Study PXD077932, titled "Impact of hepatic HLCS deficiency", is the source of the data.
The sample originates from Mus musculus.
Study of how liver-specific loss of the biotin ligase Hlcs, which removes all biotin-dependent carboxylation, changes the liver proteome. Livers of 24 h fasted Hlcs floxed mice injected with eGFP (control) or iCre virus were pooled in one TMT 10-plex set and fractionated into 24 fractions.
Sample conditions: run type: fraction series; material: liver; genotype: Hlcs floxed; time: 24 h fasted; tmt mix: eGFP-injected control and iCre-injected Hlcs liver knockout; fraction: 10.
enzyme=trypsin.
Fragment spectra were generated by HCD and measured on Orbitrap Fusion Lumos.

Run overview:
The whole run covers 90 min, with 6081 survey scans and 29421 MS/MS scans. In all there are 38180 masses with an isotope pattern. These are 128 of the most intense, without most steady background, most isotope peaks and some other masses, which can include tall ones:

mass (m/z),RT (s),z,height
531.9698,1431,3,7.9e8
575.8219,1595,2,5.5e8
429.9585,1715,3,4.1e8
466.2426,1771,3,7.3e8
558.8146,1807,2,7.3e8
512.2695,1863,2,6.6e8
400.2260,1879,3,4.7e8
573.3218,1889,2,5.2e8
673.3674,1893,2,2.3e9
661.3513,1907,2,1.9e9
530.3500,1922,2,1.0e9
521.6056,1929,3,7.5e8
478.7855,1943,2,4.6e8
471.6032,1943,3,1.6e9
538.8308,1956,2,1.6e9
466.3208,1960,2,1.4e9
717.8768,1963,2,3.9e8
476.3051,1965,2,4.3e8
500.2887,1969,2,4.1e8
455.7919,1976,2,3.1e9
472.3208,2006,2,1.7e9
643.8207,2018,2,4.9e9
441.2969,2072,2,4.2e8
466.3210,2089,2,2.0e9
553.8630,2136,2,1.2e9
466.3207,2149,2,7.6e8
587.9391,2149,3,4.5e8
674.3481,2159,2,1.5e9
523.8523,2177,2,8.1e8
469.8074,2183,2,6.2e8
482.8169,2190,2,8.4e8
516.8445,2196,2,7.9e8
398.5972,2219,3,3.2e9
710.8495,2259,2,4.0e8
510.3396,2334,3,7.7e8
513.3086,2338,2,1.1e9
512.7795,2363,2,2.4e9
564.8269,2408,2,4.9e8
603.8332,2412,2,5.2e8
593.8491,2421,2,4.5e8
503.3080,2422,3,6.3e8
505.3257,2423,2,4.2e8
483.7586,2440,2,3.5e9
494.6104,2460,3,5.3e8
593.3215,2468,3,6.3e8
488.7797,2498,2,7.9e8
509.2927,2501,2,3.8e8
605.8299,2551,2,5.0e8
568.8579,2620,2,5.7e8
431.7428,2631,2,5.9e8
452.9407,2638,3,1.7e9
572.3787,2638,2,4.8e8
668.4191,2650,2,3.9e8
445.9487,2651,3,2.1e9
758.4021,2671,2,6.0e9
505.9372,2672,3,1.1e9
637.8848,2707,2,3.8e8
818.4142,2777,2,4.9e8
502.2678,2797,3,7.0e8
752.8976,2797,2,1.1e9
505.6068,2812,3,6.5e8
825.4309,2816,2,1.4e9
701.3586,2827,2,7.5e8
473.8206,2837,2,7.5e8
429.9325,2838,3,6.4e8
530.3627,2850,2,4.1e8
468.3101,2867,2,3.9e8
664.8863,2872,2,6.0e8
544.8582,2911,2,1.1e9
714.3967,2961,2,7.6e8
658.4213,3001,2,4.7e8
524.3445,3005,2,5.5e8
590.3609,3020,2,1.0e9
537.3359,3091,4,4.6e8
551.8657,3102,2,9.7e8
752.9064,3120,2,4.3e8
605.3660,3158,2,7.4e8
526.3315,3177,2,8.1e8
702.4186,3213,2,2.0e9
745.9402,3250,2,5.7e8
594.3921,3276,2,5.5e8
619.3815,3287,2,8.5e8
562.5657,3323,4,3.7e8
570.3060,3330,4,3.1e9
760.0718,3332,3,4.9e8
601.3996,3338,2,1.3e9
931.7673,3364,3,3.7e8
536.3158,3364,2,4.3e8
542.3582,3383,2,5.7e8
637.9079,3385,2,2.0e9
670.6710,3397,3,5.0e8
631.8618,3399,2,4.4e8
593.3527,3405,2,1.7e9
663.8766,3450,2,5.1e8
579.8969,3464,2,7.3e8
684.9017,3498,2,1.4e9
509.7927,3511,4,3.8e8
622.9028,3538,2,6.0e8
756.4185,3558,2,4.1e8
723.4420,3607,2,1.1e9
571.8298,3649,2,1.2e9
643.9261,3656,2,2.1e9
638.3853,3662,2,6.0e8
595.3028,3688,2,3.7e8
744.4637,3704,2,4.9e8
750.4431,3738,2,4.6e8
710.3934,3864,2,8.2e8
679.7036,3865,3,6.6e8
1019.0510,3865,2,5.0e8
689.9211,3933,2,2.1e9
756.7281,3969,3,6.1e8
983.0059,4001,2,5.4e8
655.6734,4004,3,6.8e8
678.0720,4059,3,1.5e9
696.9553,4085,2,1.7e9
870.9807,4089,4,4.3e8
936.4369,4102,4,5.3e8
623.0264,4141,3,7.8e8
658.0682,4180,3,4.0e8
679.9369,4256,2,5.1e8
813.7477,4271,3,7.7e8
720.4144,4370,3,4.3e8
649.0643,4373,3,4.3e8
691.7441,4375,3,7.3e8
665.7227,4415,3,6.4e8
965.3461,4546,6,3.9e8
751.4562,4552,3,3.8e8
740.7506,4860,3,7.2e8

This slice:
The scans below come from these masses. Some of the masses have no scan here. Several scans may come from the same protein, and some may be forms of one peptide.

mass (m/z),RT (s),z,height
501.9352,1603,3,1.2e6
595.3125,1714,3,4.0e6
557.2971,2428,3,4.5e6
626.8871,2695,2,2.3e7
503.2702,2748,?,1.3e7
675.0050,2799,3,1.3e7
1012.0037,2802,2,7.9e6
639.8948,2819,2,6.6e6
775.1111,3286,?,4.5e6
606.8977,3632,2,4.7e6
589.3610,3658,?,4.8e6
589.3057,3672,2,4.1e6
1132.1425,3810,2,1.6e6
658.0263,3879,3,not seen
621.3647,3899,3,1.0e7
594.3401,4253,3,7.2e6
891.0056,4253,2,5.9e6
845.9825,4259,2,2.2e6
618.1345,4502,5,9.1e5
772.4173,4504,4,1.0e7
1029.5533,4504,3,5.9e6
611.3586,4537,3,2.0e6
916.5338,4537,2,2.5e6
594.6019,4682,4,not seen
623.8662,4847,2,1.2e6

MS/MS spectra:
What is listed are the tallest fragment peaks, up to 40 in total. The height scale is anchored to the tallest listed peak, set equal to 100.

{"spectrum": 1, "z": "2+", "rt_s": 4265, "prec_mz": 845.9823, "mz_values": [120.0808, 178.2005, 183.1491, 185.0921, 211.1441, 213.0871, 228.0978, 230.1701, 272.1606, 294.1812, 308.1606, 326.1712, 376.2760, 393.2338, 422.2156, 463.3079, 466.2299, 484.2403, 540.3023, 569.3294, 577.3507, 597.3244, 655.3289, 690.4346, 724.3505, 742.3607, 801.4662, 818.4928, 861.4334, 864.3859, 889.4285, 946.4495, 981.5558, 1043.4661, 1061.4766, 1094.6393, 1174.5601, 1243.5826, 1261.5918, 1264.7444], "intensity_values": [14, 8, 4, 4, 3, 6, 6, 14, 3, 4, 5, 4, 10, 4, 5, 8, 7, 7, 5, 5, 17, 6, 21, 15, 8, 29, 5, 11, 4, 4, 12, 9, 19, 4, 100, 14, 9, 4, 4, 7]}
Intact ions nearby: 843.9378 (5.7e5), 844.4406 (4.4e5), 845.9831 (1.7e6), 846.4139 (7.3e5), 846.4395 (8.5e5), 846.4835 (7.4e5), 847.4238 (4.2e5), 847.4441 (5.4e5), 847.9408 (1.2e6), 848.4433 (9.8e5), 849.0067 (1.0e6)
Top candidate: DPLTGILYQINSK(+229.16) [99%]
Annotated peaks: 185.0921 a2, 213.0871 b2, 230.1701 whole tag, 272.1606 internal LTG, 308.1606 b3-H2O, 326.1712 b3, 376.2760 y1, 463.3079 y2, 466.2299 b5-H2O, 484.2403 b5, 569.3294 a6, 577.3507 y3, 597.3244 b6, 690.4346 y4, 801.4662 y5-NH3, 818.4928 y5, 981.5558 y6, 1094.6393 y7, 1264.7444 y9

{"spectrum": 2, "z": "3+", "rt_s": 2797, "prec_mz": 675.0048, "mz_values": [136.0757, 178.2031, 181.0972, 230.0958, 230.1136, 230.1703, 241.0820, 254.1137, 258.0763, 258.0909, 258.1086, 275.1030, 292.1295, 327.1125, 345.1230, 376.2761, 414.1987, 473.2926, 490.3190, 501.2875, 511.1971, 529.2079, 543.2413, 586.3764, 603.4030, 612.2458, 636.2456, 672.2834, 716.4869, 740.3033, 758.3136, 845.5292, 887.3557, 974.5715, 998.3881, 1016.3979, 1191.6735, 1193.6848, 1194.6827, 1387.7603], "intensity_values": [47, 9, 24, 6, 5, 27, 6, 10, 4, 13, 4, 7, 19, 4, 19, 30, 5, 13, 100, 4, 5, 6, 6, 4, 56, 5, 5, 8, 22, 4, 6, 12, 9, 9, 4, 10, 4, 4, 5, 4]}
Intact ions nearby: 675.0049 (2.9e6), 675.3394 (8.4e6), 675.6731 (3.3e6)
Top candidate: YQPC(+57.02)SPSTQEELINK(+229.16) [99%]
Annotated peaks: 136.0757 imm(Y), 230.0958 internal PC(+57.02)-CO, 230.1136 internal TQ, 230.1703 whole tag, 258.0909 internal PC(+57.02), 258.1086 internal QE, 275.1030 b2-NH3, 292.1295 b2, 327.1125 internal PC(+57.02)S-H2O, 345.1230 internal PC(+57.02)S, 376.2761 y1, 414.1987 internal PSTQ, 473.2926 y2-NH3, 490.3190 y2, 529.2079 internal PC(+57.02)SPS, 543.2413 internal PSTQE, 586.3764 y3-NH3, 603.4030 y3, 636.2456 b5, 672.2834 internal PSTQEE, 716.4869 y4, 845.5292 y5, 974.5715 y6, 1387.7603 y10

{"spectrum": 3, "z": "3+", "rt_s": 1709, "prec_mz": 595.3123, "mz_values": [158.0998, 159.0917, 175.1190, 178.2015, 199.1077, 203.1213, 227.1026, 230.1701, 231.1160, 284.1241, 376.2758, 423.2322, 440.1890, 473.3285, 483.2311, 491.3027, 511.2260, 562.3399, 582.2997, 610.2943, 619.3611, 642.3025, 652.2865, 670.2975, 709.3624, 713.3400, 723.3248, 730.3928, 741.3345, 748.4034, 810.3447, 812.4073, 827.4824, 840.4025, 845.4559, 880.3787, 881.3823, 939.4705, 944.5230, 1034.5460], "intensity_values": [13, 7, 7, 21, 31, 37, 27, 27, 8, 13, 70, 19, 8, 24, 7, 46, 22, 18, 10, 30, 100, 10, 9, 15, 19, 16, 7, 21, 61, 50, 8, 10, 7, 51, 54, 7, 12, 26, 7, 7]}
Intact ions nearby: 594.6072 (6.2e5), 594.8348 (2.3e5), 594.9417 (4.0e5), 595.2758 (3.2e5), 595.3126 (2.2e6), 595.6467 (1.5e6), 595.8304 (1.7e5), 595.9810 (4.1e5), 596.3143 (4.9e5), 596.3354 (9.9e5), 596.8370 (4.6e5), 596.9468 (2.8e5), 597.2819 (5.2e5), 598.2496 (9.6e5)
Top candidate: MVSQSHAVVPEGADK(+229.16) [99%]
Annotated peaks: 199.1077 internal PE-CO, 203.1213 a2, 227.1026 internal PE, 230.1701 whole tag, 231.1160 b2, 284.1241 internal PEG, 376.2758 y1, 423.2322 y6^2, 440.1890 internal SQSH, 491.3027 y2, 562.3399 y3, 619.3611 y4, 642.3025 a6, 652.2865 b6-H2O, 670.2975 b6, 713.3400 a7, 723.3248 b7-H2O, 730.3928 y5-H2O, 741.3345 b7, 748.4034 y5, 812.4073 a8, 840.4025 b8, 845.4559 y6, 939.4705 b9, 944.5230 y7

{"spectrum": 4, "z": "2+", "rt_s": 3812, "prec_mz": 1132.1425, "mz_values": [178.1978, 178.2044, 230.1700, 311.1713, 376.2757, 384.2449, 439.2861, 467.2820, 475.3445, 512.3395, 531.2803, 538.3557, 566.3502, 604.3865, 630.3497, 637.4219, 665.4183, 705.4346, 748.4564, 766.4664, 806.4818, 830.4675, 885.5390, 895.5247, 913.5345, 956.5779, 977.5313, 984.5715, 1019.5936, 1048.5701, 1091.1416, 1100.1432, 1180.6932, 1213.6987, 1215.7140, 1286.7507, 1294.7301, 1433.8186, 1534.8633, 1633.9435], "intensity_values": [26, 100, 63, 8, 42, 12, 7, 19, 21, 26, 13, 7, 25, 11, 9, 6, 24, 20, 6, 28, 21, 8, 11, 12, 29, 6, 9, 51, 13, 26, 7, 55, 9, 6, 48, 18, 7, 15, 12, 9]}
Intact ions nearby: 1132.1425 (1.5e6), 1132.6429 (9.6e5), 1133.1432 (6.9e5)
Top candidate: (+229.16)-PGM(+15.99)VVTFAPVNVTTEVK(+229.16) [98%]
Annotated peaks: 230.1700 whole tag, 311.1713 internal PVN, 376.2757 y1, 384.2449 b2, 467.2820 b3-CH4SO, 475.3445 y2, 531.2803 b3, 566.3502 b4-CH4SO, 604.3865 y3, 630.3497 b4, 665.4183 b5-CH4SO, 705.4346 y4, 766.4664 b6-CH4SO, 806.4818 y5, 830.4675 b6, 913.5345 b7-CH4SO, 977.5313 b7, 984.5715 b8-CH4SO, 1019.5936 y7, 1048.5701 b8, 1100.1432 prec-CH4SO^2, 1180.6932 b10-CH4SO, 1215.7140 y9, 1286.7507 y10, 1294.7301 b11-CH4SO, 1433.8186 y11, 1534.8633 y12, 1633.9435 y13

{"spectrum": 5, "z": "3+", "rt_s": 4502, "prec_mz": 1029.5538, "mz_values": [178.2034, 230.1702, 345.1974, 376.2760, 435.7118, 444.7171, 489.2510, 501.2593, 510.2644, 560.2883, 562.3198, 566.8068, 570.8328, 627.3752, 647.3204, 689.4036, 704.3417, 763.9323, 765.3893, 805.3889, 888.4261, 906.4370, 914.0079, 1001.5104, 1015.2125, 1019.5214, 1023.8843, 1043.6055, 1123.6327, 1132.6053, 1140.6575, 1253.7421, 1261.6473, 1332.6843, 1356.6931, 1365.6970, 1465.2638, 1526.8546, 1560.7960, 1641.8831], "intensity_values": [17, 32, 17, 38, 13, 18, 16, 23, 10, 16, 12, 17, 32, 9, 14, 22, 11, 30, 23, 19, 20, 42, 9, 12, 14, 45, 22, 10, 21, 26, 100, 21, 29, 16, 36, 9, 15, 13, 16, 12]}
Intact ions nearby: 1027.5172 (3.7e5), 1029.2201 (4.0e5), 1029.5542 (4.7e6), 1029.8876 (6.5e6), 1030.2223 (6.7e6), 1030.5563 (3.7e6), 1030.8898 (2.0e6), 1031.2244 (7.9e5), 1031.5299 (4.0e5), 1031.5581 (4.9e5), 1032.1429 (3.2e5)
Top candidate: (+229.16)-DGSASGTTLLEALDC(+57.02)ILPPTRPTDK(+229.16) [99%]
Annotated peaks: 230.1702 whole tag, 345.1974 b1, 376.2760 y1, 489.2510 b3, 560.2883 b4, 562.3198 y8-NH3^2, 570.8328 y8^2, 627.3752 y9^2, 647.3204 b5, 689.4036 y4, 704.3417 b6, 763.9323 y11^2, 805.3889 b7, 888.4261 b8-H2O, 906.4370 b8, 1001.5104 b9-H2O, 1019.5214 b9, 1023.8843 prec-NH3^3, 1043.6055 y7, 1123.6327 y8-NH3, 1132.6053 b10, 1140.6575 y8, 1253.7421 y9, 1261.6473 b11, 1332.6843 b12, 1526.8546 y11, 1560.7960 b14, 1641.8831 y12

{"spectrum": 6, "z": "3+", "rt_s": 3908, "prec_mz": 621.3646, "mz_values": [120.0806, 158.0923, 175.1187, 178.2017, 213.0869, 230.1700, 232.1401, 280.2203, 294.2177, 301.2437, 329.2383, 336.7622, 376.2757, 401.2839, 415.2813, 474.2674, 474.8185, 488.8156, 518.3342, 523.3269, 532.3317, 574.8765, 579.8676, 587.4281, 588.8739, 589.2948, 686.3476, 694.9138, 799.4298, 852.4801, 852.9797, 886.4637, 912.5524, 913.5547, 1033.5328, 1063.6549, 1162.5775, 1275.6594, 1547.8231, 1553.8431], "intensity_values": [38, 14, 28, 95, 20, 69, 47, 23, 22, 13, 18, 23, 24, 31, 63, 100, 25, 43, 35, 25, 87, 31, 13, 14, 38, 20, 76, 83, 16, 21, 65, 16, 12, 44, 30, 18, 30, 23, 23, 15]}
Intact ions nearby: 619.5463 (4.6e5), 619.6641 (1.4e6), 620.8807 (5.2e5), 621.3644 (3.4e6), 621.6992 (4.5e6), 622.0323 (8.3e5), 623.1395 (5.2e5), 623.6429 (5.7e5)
Top candidate: (+229.16)-K(+229.16)IEFSLPDLEGR [99%]
Annotated peaks: 120.0806 imm(F), 158.0923 y1-NH3, 175.1187 y1, 213.0869 internal PD, 230.1700 whole tag, 232.1401 y2, 294.2177 b1^2, 415.2813 b3^2, 474.2674 y4, 488.8156 b4^2, 523.3269 b5-H2O^2, 532.3317 b5^2, 579.8676 b6-H2O^2, 587.4281 b1, 588.8739 b6^2, 589.2948 y5, 686.3476 y6, 694.9138 b8^2, 799.4298 y7, 886.4637 y8, 1033.5328 y9, 1063.6549 b5, 1162.5775 y10, 1275.6594 y11

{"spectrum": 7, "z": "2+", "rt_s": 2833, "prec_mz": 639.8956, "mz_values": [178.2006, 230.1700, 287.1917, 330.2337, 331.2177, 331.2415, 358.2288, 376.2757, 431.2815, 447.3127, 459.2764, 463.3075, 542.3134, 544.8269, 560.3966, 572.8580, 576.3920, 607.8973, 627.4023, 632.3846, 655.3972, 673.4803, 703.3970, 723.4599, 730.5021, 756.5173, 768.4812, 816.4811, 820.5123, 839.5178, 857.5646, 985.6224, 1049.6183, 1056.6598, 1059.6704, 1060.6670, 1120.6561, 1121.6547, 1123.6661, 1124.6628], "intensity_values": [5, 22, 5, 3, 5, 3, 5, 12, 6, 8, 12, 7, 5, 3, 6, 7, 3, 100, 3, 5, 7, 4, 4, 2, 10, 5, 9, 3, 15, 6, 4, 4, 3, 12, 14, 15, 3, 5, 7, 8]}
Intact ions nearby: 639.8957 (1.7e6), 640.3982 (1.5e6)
Top candidate: (+229.16)-TQPFISK(+229.16) [99%]
Annotated peaks: 230.1700 whole tag, 331.2177 b1, 376.2757 y1, 431.2815 a2, 459.2764 b2, 463.3075 y2, 576.3920 y3, 703.3970 b4, 723.4599 y4, 816.4811 b5, 820.5123 y5

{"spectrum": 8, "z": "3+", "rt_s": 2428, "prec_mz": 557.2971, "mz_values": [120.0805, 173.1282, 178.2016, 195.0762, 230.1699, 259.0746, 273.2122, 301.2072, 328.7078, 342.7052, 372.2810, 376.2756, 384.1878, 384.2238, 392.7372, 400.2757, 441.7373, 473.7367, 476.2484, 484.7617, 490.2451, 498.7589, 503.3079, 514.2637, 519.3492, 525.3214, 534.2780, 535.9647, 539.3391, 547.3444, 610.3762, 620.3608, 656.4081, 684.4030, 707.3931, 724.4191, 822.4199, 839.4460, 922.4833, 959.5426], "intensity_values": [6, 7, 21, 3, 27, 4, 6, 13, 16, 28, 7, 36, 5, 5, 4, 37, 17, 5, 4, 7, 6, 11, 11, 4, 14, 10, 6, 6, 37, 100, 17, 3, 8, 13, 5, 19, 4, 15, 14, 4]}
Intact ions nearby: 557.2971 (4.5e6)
Top candidate: (+229.16)-AVFHM(+15.99)DNAYK(+229.16) [99%]
Annotated peaks: 120.0805 imm(F), 230.1699 whole tag, 273.2122 a1, 301.2072 b1, 342.7052 b4^2, 372.2810 a2, 376.2756 y1, 400.2757 b2, 473.7367 b6^2, 519.3492 a3, 535.9647 prec-CH4SO^3, 539.3391 y2, 547.3444 b3, 610.3762 y3, 656.4081 a4, 684.4030 b4, 707.3931 y4-NH3, 724.4191 y4, 822.4199 y5-NH3, 839.4460 y5, 922.4833 y6-CH4SO

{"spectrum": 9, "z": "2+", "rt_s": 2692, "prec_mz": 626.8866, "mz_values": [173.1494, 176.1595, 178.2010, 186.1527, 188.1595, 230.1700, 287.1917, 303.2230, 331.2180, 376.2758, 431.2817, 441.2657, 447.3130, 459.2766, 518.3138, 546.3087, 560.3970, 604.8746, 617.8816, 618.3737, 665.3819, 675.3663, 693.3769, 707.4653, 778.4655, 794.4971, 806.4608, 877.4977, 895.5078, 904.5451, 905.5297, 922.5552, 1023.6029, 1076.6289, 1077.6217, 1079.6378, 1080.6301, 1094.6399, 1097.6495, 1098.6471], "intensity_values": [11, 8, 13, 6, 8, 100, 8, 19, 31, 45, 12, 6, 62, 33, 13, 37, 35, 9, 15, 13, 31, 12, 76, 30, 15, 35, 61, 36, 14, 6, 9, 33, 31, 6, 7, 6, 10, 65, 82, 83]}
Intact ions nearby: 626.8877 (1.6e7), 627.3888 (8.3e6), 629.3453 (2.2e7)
Top candidate: (+229.16)-TQSFIAK(+229.16) [99%]
Annotated peaks: 230.1700 whole tag, 303.2230 a1, 331.2180 b1, 376.2758 y1, 431.2817 a2, 441.2657 b2-H2O, 447.3130 y2, 459.2766 b2, 518.3138 a3, 546.3087 b3, 560.3970 y3, 617.8816 prec-H2O^2, 618.3737 prec-NH3^2, 665.3819 a4, 675.3663 b4-H2O, 693.3769 b4, 707.4653 y4, 778.4655 a5, 794.4971 y5, 806.4608 b5, 877.4977 b6, 904.5451 y6-H2O, 905.5297 y6-NH3, 922.5552 y6

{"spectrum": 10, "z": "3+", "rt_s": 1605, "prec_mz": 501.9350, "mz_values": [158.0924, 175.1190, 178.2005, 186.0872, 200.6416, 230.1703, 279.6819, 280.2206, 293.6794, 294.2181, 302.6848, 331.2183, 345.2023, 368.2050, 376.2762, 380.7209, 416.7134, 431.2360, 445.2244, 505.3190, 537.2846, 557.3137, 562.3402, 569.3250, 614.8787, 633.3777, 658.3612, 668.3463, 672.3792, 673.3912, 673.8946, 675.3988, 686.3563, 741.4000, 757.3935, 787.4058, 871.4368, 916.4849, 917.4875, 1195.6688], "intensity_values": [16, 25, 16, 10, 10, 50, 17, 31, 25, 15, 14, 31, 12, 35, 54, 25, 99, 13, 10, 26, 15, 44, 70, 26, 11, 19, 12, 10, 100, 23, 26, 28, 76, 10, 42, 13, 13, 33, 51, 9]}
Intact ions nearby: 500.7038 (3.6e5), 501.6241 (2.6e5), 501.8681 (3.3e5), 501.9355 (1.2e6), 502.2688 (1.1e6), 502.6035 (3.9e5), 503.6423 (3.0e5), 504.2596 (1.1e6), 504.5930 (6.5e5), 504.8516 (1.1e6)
Top candidate: (+229.16)-RAEMN(+0.98)GLAAQGR [99%]
Annotated peaks: 158.0924 y1-NH3, 175.1190 y1, 230.1703 whole tag, 293.6794 b3^2, 416.7134 b5^2, 431.2360 y4, 445.2244 b6^2, 537.2846 b8^2, 569.3250 b3-NH3, 672.3792 y7, 787.4058 y8, 871.4368 b6-H2O

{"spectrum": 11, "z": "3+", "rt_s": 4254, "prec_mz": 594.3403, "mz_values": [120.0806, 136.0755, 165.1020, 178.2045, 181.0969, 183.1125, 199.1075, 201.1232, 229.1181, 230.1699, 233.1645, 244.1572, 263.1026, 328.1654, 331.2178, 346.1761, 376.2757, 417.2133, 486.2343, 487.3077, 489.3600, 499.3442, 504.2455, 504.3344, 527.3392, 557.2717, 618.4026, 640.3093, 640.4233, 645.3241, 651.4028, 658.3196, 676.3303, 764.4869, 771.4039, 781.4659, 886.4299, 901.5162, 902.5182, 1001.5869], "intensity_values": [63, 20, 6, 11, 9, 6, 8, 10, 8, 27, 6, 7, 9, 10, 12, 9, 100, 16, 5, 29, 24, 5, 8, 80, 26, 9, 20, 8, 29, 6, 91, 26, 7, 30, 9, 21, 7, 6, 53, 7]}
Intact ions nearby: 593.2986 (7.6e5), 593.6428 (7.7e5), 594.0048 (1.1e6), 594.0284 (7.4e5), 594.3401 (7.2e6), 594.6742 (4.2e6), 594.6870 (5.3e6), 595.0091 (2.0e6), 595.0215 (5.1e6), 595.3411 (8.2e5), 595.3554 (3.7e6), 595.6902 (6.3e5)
Top candidate: LDPTFASATLLFQK(+229.16) [90%]
Annotated peaks: 120.0806 imm(F), 181.0969 internal PT-H2O, 199.1075 internal PT, 201.1232 a2, 229.1181 b2, 230.1699 whole tag, 244.1572 y2-NH3^2, 328.1654 internal PTF-H2O, 346.1761 internal PTF, 376.2757 y1, 417.2133 internal PTFA, 487.3077 y2-NH3, 504.2455 internal PTFAS, 504.3344 y2, 645.3241 b6, 651.4028 y3, 764.4869 y4, 886.4299 b9-H2O

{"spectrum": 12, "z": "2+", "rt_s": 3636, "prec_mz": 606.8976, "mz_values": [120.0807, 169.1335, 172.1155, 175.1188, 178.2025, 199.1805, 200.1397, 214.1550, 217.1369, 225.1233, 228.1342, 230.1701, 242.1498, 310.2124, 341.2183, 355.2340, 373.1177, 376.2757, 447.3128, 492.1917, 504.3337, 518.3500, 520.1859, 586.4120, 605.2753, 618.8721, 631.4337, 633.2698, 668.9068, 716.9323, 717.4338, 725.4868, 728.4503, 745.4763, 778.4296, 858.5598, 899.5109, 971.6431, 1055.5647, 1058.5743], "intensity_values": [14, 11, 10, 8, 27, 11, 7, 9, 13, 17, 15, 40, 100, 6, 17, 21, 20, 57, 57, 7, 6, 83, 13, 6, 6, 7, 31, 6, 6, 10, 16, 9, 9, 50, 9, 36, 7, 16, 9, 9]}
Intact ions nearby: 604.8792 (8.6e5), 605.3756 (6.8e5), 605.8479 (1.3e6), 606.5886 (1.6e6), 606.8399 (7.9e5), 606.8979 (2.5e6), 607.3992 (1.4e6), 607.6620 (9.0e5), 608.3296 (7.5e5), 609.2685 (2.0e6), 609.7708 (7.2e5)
Top candidate: LQILNLAAK(+229.16) [99%]
Annotated peaks: 200.1397 internal LN-CO, 214.1550 a2, 225.1233 b2-NH3, 228.1342 internal LN, 230.1701 whole tag, 242.1498 b2, 341.2183 internal ILN, 355.2340 b3, 376.2757 y1, 447.3128 y2, 518.3500 y3, 631.4337 y4, 728.4503 y5-NH3, 745.4763 y5, 858.5598 y6, 971.6431 y7

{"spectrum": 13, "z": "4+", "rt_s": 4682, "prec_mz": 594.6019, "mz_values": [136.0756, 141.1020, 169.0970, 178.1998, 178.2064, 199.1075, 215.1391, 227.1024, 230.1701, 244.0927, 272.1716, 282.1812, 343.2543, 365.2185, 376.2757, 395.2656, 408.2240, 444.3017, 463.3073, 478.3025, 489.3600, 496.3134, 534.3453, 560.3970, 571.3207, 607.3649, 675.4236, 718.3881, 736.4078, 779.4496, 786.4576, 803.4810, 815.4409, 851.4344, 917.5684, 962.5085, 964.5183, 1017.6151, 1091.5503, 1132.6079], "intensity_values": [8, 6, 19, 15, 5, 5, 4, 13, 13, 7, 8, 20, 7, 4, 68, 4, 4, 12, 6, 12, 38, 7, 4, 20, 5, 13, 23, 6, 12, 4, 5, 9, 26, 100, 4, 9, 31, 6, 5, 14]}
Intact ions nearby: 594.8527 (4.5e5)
Top candidate: (+229.16)-ITYEDLPAIITIQDAIK(+229.16) [99%]
Annotated peaks: 136.0756 imm(Y), 141.1020 internal PA-CO, 169.0970 internal PA, 215.1391 internal IT, 230.1701 whole tag, 244.0927 internal QD, 282.1812 internal LPA, 343.2543 b1, 376.2757 y1, 395.2656 internal LPAI, 444.3017 b2, 489.3600 y2, 496.3134 internal PAIIT, 560.3970 y3, 607.3649 b3, 675.4236 y4, 736.4078 b4, 786.4576 y5-NH3, 803.4810 y5, 851.4344 b5, 964.5183 b6, 1017.6151 y7, 1132.6079 b8

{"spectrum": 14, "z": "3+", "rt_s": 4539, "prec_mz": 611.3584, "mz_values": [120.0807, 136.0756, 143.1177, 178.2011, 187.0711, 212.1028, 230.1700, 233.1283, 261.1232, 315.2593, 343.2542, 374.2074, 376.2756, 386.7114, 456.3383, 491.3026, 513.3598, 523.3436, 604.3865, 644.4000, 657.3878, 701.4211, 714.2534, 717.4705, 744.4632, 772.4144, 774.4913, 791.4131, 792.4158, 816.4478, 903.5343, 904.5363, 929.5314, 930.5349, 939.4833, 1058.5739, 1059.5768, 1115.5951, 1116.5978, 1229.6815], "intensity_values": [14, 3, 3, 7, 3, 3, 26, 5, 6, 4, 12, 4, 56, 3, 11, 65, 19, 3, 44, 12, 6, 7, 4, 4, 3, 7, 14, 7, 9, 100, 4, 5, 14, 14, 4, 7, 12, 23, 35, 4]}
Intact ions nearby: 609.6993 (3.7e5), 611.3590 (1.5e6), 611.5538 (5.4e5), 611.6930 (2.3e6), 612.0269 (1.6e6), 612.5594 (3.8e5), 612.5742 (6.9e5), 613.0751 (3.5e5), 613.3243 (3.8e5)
Top candidate: (+229.16)-LLGMGDIEGLIDK(+229.16) [99%]
Annotated peaks: 187.0711 internal EG, 230.1700 whole tag, 315.2593 a1, 343.2542 b1, 376.2756 y1, 456.3383 b2, 491.3026 y2, 513.3598 b3, 604.3865 y3, 644.4000 b4, 701.4211 b5, 717.4705 y4, 774.4913 y5, 816.4478 b6, 903.5343 y6, 904.5363 y6 isotope, 929.5314 b7, 930.5349 b7 isotope, 1058.5739 b8, 1115.5951 b9

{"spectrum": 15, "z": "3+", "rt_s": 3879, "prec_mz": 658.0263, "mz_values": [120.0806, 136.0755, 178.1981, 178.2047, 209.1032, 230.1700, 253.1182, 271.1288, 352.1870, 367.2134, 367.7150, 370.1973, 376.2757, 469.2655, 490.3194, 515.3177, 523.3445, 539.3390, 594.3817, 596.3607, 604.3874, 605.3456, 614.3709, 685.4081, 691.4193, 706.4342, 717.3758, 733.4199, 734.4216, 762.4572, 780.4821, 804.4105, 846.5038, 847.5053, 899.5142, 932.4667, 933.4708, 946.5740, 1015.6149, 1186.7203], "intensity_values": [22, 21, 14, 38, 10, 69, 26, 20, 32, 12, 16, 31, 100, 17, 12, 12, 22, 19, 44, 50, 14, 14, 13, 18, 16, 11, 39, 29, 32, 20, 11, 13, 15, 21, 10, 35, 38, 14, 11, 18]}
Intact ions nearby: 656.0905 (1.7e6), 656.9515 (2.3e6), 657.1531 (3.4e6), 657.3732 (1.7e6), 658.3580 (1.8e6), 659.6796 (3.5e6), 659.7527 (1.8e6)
Top candidate: (+229.16)-WVSDSQIM(+15.99)SVAFK(+229.16) [99%]
Annotated peaks: 120.0806 imm(F), 230.1700 whole tag, 376.2757 y1, 515.3177 b2, 523.3445 y2, 594.3817 y3, 717.3758 b4, 780.4821 y5, 804.4105 b5, 932.4667 b6, 933.4708 b6 isotope

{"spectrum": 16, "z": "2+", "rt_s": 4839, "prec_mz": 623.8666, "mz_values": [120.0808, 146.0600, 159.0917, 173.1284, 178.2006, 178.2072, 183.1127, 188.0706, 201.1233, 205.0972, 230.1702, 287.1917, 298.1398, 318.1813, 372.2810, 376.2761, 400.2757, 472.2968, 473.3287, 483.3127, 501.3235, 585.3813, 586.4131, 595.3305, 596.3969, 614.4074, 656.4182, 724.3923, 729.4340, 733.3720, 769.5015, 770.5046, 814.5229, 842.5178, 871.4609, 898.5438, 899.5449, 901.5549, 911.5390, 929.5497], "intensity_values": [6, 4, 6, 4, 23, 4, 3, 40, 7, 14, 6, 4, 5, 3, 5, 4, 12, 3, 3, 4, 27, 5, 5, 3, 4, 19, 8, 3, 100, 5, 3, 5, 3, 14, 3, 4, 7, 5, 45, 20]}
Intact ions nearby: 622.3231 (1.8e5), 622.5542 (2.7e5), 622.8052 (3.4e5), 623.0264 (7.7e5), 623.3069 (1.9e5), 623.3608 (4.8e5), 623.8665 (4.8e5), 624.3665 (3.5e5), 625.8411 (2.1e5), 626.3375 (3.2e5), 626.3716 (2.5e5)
Top candidate: (+229.16)-GITIDISLW [99%]
Annotated peaks: 159.0917 imm(W), 173.1284 internal IS-CO, 183.1127 internal IS-H2O, 201.1233 internal IS, 205.0972 y1, 230.1702 whole tag, 287.1917 b1, 318.1813 y2, 372.2810 a2, 400.2757 b2, 473.3287 a3, 483.3127 b3-H2O, 501.3235 b3, 586.4131 a4, 596.3969 b4-H2O, 614.4074 b4, 729.4340 b5, 814.5229 a6, 842.5178 b6, 901.5549 a7, 911.5390 b7-H2O, 929.5497 b7

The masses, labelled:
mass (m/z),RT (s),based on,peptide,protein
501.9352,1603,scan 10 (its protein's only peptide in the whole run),(+229.16)-RAEMN(+0.98)GLAAQGR,Aldoc (rests on one peptide)
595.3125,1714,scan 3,MVSQSHAVVPEGADK(+229.16),Mrc1
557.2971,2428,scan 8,(+229.16)-AVFHM(+15.99)DNAYK(+229.16),Xdh
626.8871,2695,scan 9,(+229.16)-TQSFIAK(+229.16),Xdh
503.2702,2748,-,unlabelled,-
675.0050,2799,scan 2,YQPC(+57.02)SPSTQEELINK(+229.16),Gfm1
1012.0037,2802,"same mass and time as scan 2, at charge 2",YQPC(+57.02)SPSTQEELINK(+229.16),Gfm1
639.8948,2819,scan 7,(+229.16)-TQPFISK(+229.16),Srp54
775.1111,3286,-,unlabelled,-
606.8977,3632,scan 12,LQILNLAAK(+229.16),Ap3b1
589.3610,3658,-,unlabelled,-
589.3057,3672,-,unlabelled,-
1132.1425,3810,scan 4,(+229.16)-PGM(+15.99)VVTFAPVNVTTEVK(+229.16),Eef1a1
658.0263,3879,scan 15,(+229.16)-WVSDSQIM(+15.99)SVAFK(+229.16),Mrc1
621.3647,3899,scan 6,(+229.16)-K(+229.16)IEFSLPDLEGR,Psmc2
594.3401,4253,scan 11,LDPTFASATLLFQK(+229.16),Xdh
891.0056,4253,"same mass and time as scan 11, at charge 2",LDPTFASATLLFQK(+229.16),Xdh
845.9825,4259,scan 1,DPLTGILYQINSK(+229.16),Mrc1
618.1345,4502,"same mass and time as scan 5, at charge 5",(+229.16)-DGSASGTTLLEALDC(+57.02)ILPPTRPTDK(+229.16),Eef1a1
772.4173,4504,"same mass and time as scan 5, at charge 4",(+229.16)-DGSASGTTLLEALDC(+57.02)ILPPTRPTDK(+229.16),Eef1a1
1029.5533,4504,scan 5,(+229.16)-DGSASGTTLLEALDC(+57.02)ILPPTRPTDK(+229.16),Eef1a1
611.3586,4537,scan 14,(+229.16)-LLGMGDIEGLIDK(+229.16),Srp54
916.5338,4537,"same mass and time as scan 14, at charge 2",(+229.16)-LLGMGDIEGLIDK(+229.16),Srp54
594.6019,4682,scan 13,(+229.16)-ITYEDLPAIITIQDAIK(+229.16),Xdh
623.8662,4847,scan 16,(+229.16)-GITIDISLW,Eef1a1 (or a close relative)

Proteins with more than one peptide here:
- Scans 1, 3 and 15: 3 peptides of Macrophage mannose receptor 1 (Mrc1, Q61830). These scans cover residues 60-72, 223-235 and 488-502 of its 1456 residues.
- Scans 4, 5 and 16: 3 peptides of Elongation factor 1-alpha 1 (Eef1a1, P10126). These scans cover residues 70-78, 220-244 and 274-290 of its 462 residues. 1 of the peptides could also come from a close relative.
- Scans 7 and 14: 2 peptides of Signal recognition particle subunit SRP54 (Srp54, P14576). These scans cover residues 287-306 of its 504 residues.
- Scans 8, 9, 11 and 13: 4 peptides of Xanthine dehydrogenase/oxidase (Xdh, Q00519). These scans cover residues 541-554, 690-706, 775-781 and 884-893 of its 1335 residues.